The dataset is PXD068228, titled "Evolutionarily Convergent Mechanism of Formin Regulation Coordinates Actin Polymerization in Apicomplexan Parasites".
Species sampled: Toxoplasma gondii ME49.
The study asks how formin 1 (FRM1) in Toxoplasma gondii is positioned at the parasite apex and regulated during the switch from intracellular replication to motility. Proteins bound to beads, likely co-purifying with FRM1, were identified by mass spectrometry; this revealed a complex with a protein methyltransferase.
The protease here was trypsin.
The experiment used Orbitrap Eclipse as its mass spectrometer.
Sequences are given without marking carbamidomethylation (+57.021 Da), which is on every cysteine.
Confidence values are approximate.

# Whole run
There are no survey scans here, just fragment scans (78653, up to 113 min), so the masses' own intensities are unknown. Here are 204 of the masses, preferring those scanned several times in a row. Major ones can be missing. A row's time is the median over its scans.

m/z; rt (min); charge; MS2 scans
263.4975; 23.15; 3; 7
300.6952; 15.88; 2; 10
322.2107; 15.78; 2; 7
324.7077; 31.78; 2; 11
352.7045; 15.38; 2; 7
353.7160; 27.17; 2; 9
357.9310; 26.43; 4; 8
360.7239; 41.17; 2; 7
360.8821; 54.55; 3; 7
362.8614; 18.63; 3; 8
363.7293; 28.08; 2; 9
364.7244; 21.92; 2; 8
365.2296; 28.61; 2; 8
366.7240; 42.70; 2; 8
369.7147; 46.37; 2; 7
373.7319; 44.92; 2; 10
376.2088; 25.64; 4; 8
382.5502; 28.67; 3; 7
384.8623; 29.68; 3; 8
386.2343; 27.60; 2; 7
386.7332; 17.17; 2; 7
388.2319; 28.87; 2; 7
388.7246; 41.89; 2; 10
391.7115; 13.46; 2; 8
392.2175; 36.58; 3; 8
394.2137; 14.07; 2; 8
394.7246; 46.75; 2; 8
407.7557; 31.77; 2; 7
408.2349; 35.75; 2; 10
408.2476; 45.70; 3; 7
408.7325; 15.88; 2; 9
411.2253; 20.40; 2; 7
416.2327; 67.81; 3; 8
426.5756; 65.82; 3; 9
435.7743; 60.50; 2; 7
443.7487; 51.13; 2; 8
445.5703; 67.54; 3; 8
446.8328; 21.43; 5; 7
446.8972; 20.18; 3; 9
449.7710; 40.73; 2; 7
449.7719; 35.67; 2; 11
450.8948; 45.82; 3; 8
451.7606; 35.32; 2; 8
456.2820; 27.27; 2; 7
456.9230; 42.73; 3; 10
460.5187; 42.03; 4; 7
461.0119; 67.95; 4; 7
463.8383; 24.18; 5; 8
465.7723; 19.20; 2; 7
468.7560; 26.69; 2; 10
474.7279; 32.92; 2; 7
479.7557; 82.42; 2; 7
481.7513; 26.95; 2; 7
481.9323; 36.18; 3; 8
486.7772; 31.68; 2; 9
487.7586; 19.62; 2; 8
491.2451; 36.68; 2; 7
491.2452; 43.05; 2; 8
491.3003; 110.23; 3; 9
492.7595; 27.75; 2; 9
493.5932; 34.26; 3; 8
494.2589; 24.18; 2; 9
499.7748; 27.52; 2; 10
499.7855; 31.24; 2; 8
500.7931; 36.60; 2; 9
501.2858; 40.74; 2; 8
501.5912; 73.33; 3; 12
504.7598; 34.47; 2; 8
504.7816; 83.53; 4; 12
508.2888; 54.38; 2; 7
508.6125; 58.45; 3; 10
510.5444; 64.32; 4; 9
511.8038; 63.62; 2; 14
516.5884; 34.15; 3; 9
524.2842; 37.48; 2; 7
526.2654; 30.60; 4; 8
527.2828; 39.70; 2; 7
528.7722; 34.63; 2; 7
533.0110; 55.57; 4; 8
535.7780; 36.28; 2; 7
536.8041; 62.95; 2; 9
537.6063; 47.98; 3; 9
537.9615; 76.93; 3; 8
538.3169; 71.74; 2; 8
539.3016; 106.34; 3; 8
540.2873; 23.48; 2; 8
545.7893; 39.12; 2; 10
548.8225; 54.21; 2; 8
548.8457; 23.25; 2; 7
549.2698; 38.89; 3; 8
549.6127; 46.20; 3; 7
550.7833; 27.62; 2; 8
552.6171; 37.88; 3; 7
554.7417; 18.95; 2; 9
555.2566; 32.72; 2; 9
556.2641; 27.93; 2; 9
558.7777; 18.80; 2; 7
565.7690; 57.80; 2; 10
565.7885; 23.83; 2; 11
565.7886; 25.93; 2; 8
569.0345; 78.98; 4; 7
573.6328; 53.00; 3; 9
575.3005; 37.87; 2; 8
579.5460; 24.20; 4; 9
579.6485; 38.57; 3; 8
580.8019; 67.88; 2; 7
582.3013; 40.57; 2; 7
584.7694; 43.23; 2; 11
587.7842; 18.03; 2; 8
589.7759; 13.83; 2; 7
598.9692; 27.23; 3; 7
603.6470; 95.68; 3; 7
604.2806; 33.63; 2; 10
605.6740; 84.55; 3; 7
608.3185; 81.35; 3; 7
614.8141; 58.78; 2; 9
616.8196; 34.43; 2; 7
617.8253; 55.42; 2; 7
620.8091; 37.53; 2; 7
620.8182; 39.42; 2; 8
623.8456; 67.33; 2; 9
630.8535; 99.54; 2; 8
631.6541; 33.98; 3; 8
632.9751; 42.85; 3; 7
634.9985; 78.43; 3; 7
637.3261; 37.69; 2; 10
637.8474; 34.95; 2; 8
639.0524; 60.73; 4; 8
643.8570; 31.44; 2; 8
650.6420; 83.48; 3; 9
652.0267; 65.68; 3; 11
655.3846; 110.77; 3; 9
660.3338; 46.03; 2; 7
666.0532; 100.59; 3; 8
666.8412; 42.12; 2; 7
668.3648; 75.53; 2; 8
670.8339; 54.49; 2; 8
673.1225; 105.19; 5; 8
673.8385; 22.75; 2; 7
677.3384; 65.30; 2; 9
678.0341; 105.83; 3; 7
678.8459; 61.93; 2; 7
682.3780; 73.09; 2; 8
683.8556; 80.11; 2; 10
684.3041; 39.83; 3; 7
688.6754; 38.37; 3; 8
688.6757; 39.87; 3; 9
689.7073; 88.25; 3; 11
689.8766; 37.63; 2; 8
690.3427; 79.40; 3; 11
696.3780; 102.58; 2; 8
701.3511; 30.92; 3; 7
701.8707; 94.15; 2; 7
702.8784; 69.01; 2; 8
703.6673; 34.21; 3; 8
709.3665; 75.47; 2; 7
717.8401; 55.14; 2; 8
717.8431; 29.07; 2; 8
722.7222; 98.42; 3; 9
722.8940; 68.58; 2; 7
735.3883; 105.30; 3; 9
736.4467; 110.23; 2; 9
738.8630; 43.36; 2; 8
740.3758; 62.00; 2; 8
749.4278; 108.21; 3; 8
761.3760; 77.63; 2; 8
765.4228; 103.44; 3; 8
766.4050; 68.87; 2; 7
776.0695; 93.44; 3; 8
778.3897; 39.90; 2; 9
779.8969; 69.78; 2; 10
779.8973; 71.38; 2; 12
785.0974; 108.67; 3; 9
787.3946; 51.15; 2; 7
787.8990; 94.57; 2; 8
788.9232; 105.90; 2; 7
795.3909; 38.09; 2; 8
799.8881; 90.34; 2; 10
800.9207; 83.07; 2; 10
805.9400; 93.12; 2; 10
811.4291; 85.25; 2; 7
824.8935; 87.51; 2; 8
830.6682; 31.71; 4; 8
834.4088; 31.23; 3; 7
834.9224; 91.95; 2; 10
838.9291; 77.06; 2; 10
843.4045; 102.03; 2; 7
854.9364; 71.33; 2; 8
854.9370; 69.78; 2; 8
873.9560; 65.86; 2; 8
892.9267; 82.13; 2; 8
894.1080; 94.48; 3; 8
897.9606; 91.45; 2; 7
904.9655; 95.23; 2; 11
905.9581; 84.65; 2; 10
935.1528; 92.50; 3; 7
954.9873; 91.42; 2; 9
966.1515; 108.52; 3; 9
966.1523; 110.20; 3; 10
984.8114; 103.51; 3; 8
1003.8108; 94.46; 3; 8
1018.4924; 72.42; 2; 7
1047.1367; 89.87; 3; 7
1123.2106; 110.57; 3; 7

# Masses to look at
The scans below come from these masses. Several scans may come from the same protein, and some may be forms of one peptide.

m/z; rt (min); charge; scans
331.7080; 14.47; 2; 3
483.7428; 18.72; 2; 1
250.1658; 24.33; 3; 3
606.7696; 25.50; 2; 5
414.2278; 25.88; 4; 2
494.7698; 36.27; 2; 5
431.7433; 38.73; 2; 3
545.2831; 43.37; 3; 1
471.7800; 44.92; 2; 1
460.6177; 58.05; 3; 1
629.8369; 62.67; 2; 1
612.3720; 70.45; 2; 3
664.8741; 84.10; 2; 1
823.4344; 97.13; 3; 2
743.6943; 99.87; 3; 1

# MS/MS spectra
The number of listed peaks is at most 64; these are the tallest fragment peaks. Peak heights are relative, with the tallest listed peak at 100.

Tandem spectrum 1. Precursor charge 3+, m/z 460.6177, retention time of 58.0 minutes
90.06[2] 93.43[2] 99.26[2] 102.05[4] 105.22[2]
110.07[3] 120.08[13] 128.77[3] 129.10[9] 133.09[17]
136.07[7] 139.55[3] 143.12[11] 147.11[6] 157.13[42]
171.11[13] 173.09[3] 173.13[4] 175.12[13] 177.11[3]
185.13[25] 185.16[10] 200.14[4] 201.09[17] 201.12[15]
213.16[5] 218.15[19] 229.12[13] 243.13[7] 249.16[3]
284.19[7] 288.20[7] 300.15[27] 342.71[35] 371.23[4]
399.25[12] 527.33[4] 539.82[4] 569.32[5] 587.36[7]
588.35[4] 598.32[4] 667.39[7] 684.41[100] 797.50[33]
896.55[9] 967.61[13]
Assignment: ALVEAVLPNAVKR
Chance of being right: 0.99
Protein: Vacuolar atp synthase subunit e, putative (TGME49_305290, S8EVC9)
Fragment annotation: y6 = 684.41; a2 = 157.13; y6 2+ = 342.71; y7 = 797.50; internal-VEA = 300.15; b2 = 185.13; internal-EA = 201.09; internal-VE-CO = 201.12; y1 = 175.12; internal-VE = 229.12; y9 = 967.61; internal-AV = 171.11; y7 2+ = 399.25; internal-AV-CO = 143.12; internal-LV-CO = 185.16; y8 = 896.55; y5 = 587.36; y6-NH3 = 667.39; b3 = 284.19; internal-LV = 213.16; y10-H2O 2+ = 539.82; imm(E) = 102.05; internal-EA-CO = 173.09

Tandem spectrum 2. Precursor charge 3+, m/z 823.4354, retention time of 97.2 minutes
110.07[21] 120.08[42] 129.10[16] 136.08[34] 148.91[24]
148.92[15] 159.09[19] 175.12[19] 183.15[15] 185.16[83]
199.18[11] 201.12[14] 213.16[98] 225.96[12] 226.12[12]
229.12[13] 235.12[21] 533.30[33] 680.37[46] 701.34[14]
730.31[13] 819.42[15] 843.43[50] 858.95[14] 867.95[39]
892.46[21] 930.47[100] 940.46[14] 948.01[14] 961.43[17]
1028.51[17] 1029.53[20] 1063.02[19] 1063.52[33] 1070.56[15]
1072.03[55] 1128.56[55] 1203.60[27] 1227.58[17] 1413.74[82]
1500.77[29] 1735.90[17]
Assignment: VLLSSFSPHSPLSSVSYFSLASR
Chance of being right: 0.99
Protein: Ulp1 protease family, C-terminal catalytic domain-containing protein (TGME49_214470, S8G4G1)
Fragment annotation: y8 = 930.47; b2 = 213.16; a2 = 185.16; y13 = 1413.74; y21 2+ = 1128.56; y20 2+ = 1072.03; y6 = 680.37; imm(F) = 120.08; y16 2+ = 867.95; imm(Y) = 136.08; y20-NH3 2+ = 1063.52; y5 = 533.30; y14 = 1500.77; y11 = 1203.60; imm(H) = 110.07; internal-PH = 235.12; y9 = 1029.53; y1 = 175.12; y20-H2O 2+ = 1063.02; y19 2+ = 1028.51; y15 2+ = 819.42; internal-LS = 201.12

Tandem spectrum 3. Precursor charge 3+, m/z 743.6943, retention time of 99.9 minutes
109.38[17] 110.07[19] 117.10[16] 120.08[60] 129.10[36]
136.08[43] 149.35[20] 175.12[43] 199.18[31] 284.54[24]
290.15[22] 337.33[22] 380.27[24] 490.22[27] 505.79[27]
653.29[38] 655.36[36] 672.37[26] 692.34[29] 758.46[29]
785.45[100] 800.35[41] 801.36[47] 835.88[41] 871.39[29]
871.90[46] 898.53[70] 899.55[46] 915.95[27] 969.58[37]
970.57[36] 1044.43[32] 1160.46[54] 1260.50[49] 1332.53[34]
Assignment: RSDLLSLLATDEDFYAEDR
Chance of being right: 0.99
Protein: Uncharacterized protein (TGME49_312490, S8GCA5)
Fragment annotation: b7 = 785.45; b8 = 898.53; imm(F) = 120.08; y10 = 1260.50; y1 = 175.12; imm(Y) = 136.08; y6 = 800.35; y5 = 653.29; b9 = 969.58; y8 = 1044.43; y4 = 490.22; b6 = 672.37; y2 = 290.15

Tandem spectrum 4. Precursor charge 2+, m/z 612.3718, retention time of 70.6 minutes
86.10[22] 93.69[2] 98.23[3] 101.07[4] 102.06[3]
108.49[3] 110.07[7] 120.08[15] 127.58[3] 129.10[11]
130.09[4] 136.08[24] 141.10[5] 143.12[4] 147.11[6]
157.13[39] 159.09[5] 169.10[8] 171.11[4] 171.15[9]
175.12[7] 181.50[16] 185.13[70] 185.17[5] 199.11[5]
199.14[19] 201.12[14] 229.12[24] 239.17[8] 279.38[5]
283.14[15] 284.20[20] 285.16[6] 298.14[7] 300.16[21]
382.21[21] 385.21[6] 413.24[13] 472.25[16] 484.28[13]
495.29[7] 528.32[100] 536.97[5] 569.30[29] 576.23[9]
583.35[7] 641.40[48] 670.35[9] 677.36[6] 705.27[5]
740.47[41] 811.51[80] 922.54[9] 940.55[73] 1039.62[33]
Relative to scan 1, this peptide measures about 156.10 Da lighter. Recurring here: scan 1's b2 and b3. Moved by the same mass: that scan's y6 to 528.32 (y5 here), y7 to 641.40 (y6 here), y8 to 740.47 (y7 here), y9 to 811.51 (y8 here).
Assignment: ALVEAVLPNAVK
Chance of being right: 0.99
Protein: Vacuolar atp synthase subunit e, putative (TGME49_305290, S8EVC9)
Fragment annotation: y5 = 528.32; y8 = 811.51; y9 = 940.55; b2 = 185.13; y6 = 641.40; y7 = 740.47; a2 = 157.13; y10 = 1039.62; internal-VE = 229.12; imm(L/I) = 86.10; internal-VEA = 300.16; internal-PNAV = 382.21; b3 = 284.20; internal-PNA = 283.14; internal-VE-CO = 201.12; b4 = 413.24; b5 = 484.28; y1-H2O = 129.10; y9-H2O = 922.54; b6 = 583.35; internal-NAV = 285.16; y1 = 147.11; internal-AV = 171.11; internal-AV-CO = 143.12; y1-NH3 = 130.09; imm(E) = 102.06

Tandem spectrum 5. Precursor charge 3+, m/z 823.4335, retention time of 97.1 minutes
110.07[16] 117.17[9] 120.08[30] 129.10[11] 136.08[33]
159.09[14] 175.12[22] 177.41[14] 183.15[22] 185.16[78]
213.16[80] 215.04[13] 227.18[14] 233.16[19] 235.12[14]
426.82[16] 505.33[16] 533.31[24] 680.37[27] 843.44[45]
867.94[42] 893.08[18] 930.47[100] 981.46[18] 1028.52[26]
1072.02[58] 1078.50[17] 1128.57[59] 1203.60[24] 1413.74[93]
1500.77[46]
Same precursor as scan 2 and at about the same time. Shared peaks include scan 2's y8, y11, y13, y14, y16 2+, y19 2+, y20 2+ and y21 2+.
Assignment: VLLSSFSPHSPLSSVSYFSLASR
Chance of being right: 0.99
Protein: Ulp1 protease family, C-terminal catalytic domain-containing protein (TGME49_214470, S8G4G1)
Fragment annotation: y8 = 930.47; y13 = 1413.74; b2 = 213.16; a2 = 185.16; y21 2+ = 1128.57; y20 2+ = 1072.02; y14 = 1500.77; y7 = 843.44; y16 2+ = 867.94; imm(Y) = 136.08; imm(F) = 120.08; y6 = 680.37; y19 2+ = 1028.52; y11 = 1203.60; y5 = 533.31; y1 = 175.12; imm(H) = 110.07; internal-PH = 235.12; internal-LL = 227.18

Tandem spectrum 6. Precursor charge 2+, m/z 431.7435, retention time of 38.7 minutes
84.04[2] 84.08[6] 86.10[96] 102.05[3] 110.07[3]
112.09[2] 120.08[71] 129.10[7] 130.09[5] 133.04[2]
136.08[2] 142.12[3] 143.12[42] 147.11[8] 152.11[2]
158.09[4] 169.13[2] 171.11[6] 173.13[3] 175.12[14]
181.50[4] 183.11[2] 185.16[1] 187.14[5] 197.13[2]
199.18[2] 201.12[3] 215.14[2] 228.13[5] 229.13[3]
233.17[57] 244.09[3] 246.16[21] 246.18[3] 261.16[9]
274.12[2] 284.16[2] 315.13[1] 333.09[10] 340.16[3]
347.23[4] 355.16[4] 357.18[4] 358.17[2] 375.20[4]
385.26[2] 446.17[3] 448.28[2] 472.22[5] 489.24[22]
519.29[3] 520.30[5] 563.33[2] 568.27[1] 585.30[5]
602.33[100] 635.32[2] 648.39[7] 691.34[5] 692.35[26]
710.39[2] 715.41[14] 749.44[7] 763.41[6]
Assignment: FILNEAR
Chance of being right: 0.99
Protein: Vacuolar atp synthase subunit e, putative (TGME49_305290, S8EVC9)
Fragment annotation: y5 = 602.33; imm(L/I) = 86.10; imm(F) = 120.08; a2 = 233.17; y4 = 489.24; y2 = 246.16; y1 = 175.12; y6 = 715.41; b2 = 261.16; internal-LN = 228.13; y5-NH3 = 585.30; y4-NH3 = 472.22; y1-NH3 = 158.09; y3 = 375.20; internal-LNE = 357.18; internal-NE = 244.09; imm(E) = 102.05; y2-NH3 = 229.13; imm(E-H2O) = 84.04; y3-NH3 = 358.17; imm(R-NH3) = 112.09
Probable co-eluting peptide: LTSLTSLK (2+), giving y1 = 147.11; b2 = 215.14; y3 = 347.23; y4 = 448.28; y6 = 648.39; y7 = 749.44

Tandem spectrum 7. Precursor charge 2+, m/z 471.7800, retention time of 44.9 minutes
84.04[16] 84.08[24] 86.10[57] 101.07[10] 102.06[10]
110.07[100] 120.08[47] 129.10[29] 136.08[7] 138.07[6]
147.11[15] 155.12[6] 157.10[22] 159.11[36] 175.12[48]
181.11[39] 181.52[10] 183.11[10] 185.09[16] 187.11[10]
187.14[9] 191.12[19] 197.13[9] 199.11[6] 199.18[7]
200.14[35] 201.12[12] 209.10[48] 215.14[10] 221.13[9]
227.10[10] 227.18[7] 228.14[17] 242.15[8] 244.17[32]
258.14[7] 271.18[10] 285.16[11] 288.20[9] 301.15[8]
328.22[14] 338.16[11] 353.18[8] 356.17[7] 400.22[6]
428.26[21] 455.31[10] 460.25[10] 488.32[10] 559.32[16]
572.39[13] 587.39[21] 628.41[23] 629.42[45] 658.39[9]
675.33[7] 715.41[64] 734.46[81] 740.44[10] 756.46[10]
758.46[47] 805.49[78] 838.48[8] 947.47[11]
Assignment: HAFVSLLR
Chance of being right: 0.99
Protein: Ulp1 protease family, C-terminal catalytic domain-containing protein (TGME49_214470, S8G4G1)
Fragment annotation: imm(H) = 110.07; y6 = 734.46; y7 = 805.49; imm(L/I) = 86.10; b2 = 209.10; y1 = 175.12; imm(F) = 120.08; a2 = 181.11; internal-VS-CO = 159.11; y5 = 587.39; internal-SL = 201.12; b3-H2O = 338.16; internal-SL-H2O = 183.11; internal-VS = 187.11; y2-NH3 = 271.18; y4 = 488.32; y2 = 288.20; internal-LL = 227.18; b3 = 356.17; internal-LL-CO = 199.18

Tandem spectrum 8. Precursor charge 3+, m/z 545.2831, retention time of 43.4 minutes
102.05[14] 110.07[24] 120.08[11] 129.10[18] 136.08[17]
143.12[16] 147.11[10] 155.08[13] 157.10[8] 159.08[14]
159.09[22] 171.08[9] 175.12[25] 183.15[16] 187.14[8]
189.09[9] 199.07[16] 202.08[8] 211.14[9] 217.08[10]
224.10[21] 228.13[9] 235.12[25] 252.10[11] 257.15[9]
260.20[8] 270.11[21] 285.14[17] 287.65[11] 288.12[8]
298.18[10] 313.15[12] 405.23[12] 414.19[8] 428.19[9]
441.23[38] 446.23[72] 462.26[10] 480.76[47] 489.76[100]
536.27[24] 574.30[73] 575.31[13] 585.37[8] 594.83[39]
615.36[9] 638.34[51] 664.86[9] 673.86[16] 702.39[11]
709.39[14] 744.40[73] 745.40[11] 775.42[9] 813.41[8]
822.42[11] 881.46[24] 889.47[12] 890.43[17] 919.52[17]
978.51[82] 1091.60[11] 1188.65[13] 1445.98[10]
Assignment: ESAASPLPHGLPTGSGR
Chance of being right: 0.99
Protein: Ulp1 protease family, C-terminal catalytic domain-containing protein (TGME49_214470, S8G4G1)
Fragment annotation: y10 2+ = 489.76; y10 = 978.51; y6 = 574.30; y8 = 744.40; y13 2+ = 638.34; y10-H2O 2+ = 480.76; y12 2+ = 594.83; y9 2+ = 441.23; internal-PH = 235.12; y1 = 175.12; y9 = 881.46; imm(H) = 110.07; b3-H2O = 270.11; y14 2+ = 673.86; b2-H2O = 199.07; internal-PL-CO = 183.15; internal-SA = 159.08; a1 = 102.05; y12 = 1188.65; internal-LPHG = 405.23; y11 = 1091.60; y6 2+ = 287.65; internal-SPL = 298.18; b2 = 217.08; y14-H2O 2+ = 664.86; internal-PL = 211.14; a2 = 189.09; b3 = 288.12; internal-GSG = 202.08

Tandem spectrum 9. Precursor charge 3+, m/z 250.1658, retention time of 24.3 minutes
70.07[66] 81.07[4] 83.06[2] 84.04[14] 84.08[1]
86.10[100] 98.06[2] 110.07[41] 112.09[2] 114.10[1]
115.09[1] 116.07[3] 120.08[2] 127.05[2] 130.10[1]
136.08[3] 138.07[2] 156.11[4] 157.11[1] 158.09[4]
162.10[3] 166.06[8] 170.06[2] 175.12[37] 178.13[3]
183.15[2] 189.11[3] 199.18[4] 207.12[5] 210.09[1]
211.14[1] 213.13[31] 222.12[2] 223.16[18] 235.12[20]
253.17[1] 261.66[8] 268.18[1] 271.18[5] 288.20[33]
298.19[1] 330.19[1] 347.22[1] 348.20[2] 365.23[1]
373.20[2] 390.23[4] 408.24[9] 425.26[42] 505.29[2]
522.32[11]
Assignment: no confident match

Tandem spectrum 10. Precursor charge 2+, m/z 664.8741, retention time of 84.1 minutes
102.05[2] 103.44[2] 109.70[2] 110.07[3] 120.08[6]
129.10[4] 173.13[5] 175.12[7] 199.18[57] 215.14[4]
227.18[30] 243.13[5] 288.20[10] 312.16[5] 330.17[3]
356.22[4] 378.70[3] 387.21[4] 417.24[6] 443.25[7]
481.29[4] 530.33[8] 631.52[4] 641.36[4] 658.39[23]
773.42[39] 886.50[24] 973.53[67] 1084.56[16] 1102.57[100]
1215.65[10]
Assignment: unknown

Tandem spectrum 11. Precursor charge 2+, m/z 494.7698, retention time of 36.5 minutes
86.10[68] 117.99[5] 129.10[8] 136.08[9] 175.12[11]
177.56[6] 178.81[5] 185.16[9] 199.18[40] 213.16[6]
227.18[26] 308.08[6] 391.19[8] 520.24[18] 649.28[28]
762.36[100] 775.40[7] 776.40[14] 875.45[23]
Assignment: LLLEESER
Chance of being right: 0.99
Protein: Uncharacterized protein (TGME49_312490, S8GCA5)
Fragment annotation: y6 = 762.36; imm(L/I) = 86.10; a2 = 199.18; y5 = 649.28; b2 = 227.18; y7 = 875.45; y4 = 520.24; y1 = 175.12; y3 = 391.19

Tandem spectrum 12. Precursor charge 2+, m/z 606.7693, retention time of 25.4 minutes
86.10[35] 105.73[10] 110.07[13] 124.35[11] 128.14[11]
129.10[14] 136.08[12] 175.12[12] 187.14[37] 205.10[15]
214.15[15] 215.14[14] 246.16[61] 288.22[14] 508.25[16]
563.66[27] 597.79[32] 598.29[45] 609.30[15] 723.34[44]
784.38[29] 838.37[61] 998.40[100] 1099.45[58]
Assignment: ITCDNTFDAR
Chance of being right: 0.99
Protein: Vacuolar atp synthase subunit e, putative (TGME49_305290, S8EVC9)
Fragment annotation: y8 = 998.40; y7 = 838.37; y2 = 246.16; y9 = 1099.45; y6 = 723.34; a2 = 187.14; imm(L/I) = 86.10; y4 = 508.25; y5 = 609.30; b2 = 215.14; y1 = 175.12

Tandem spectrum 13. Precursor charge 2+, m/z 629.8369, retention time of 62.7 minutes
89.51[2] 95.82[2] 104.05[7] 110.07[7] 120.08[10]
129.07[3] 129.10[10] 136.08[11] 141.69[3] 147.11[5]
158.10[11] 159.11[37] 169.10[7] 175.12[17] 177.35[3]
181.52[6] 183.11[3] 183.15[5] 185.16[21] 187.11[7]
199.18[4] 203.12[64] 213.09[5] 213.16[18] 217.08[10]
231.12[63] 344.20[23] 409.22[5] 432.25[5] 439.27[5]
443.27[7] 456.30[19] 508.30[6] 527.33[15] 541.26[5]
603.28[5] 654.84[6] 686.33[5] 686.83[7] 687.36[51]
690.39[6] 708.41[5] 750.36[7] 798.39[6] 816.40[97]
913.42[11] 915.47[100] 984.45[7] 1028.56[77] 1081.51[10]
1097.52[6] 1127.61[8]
Assignment: MVIVECAPAIR
Chance of being right: 0.99
Protein: Vacuolar atp synthase subunit e, putative (TGME49_305290, S8EVC9)
Fragment annotation: y8 = 915.47; y7 = 816.40; y9 = 1028.56; a2 = 203.12; b2 = 231.12; y6 = 687.36; b3 = 344.20; internal-VI-CO = 185.16; y4 = 456.30; internal-VI = 213.16; y1 = 175.12; y5 = 527.33; y10 = 1127.61; internal-AP = 169.10; imm(M) = 104.05; b4 = 443.27; y7-H2O = 798.39; y4-NH3 = 439.27

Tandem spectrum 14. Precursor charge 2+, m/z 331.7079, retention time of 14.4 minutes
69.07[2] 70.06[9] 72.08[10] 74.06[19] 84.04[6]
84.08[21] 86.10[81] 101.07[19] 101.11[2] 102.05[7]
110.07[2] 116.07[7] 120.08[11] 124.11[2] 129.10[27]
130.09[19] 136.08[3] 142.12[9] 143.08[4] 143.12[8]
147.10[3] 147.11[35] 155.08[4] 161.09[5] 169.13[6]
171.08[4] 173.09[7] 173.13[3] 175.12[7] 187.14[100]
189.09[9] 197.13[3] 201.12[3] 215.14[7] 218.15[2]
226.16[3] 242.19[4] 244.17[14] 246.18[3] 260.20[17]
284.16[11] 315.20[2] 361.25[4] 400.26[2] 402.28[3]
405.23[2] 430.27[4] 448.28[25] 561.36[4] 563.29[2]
Assignment: not identified

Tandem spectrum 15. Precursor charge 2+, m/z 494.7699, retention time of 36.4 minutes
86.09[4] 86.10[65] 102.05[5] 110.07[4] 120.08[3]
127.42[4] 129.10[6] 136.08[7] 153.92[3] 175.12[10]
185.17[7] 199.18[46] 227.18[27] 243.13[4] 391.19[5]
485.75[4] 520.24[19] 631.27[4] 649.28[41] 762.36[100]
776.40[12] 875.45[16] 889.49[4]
The same precursor as scan 11 and at about the same time. Recurring here: that scan's b2, y1, y3, y4, y5, y6 and y7.
Assignment: LLLEESER
Chance of being right: 0.99
Protein: Uncharacterized protein (TGME49_312490, S8GCA5)
Fragment annotation: y6 = 762.36; imm(L/I) = 86.10; a2 = 199.18; y5 = 649.28; b2 = 227.18; y4 = 520.24; y7 = 875.45; y1 = 175.12; y3 = 391.19; imm(E) = 102.05; y5-H2O = 631.27; internal-LE = 243.13

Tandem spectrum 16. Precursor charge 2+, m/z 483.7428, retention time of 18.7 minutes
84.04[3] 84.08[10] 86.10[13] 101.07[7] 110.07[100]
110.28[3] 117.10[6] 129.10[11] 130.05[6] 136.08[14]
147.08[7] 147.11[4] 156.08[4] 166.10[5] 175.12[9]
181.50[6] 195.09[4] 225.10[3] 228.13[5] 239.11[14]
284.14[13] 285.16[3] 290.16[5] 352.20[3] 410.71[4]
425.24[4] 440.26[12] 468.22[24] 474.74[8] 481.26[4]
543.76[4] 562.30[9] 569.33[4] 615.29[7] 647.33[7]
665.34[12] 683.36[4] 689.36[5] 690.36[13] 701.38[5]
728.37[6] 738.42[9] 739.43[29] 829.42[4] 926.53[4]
Assignment: HTLFPSHQ
Chance of being right: 0.99
Protein: Vacuolar atp synthase subunit e, putative (TGME49_305290, S8EVC9)
Fragment annotation: imm(H) = 110.07; y4 = 468.22; b2 = 239.11; imm(L/I) = 86.10; y2 = 284.14; b6-H2O = 665.34; precursor-H2O 2+ = 474.74; y5 = 615.29; imm(Q) = 101.07; y1 = 147.08; y1-NH3 = 130.05; y6 = 728.37; b4-H2O = 481.26; y7 = 829.42; b7 2+ = 410.71; internal-SH = 225.10; b3 = 352.20; imm(Q-NH3) = 84.04

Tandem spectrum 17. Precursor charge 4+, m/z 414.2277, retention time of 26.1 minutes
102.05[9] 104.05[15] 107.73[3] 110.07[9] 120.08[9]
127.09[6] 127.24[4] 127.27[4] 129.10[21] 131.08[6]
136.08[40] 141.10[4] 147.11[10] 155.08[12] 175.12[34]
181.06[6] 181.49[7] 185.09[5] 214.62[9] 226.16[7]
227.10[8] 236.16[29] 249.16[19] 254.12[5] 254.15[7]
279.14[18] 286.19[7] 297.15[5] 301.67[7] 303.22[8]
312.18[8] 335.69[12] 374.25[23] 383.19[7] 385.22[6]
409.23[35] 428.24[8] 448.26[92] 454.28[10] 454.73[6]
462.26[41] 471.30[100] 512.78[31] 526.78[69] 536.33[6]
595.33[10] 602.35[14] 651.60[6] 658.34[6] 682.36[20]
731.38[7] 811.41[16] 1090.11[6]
Assignment: unassigned

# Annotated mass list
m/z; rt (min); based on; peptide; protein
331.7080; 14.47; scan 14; unassigned; -
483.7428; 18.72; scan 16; HTLFPSHQ; Vacuolar atp synthase subunit e, putative (S8EVC9)
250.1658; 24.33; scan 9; unassigned; -
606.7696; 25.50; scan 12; ITCDNTFDAR; Vacuolar atp synthase subunit e, putative (S8EVC9)
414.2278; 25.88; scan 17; unassigned; -
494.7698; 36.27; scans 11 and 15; LLLEESER; Uncharacterized protein (S8GCA5)
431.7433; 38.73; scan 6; FILNEAR; Vacuolar atp synthase subunit e, putative (S8EVC9)
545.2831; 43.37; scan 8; ESAASPLPHGLPTGSGR; Ulp1 protease family, C-terminal catalytic domain-containing protein (S8G4G1)
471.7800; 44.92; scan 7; HAFVSLLR; Ulp1 protease family, C-terminal catalytic domain-containing protein (S8G4G1)
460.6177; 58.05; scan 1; ALVEAVLPNAVKR; Vacuolar atp synthase subunit e, putative (S8EVC9)
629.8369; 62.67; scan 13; MVIVECAPAIR; Vacuolar atp synthase subunit e, putative (S8EVC9)
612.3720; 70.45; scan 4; ALVEAVLPNAVK; Vacuolar atp synthase subunit e, putative (S8EVC9)
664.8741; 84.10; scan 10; unassigned; -
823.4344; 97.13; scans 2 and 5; VLLSSFSPHSPLSSVSYFSLASR; Ulp1 protease family, C-terminal catalytic domain-containing protein (S8G4G1)
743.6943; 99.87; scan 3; RSDLLSLLATDEDFYAEDR; Uncharacterized protein (S8GCA5)

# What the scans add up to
- Scans 1, 4, 6, 12, 13 and 16: 6 peptides of Vacuolar atp synthase subunit e, putative (TGME49_305290, S8EVC9). These scans cover residues 127-133, 251-263, 315-324 and 327-345 of its 345 residues.
- Scans 2, 5, 7 and 8: 3 peptides of Ulp1 protease family, C-terminal catalytic domain-containing protein (TGME49_214470, S8G4G1). These scans cover residues 52-74, 170-186 and 377-384 of its 771 residues.
- Scans 3, 11 and 15: 2 peptides of Uncharacterized protein (TGME49_312490, S8GCA5). These scans cover residues 303-321 and 350-357 of its 443 residues.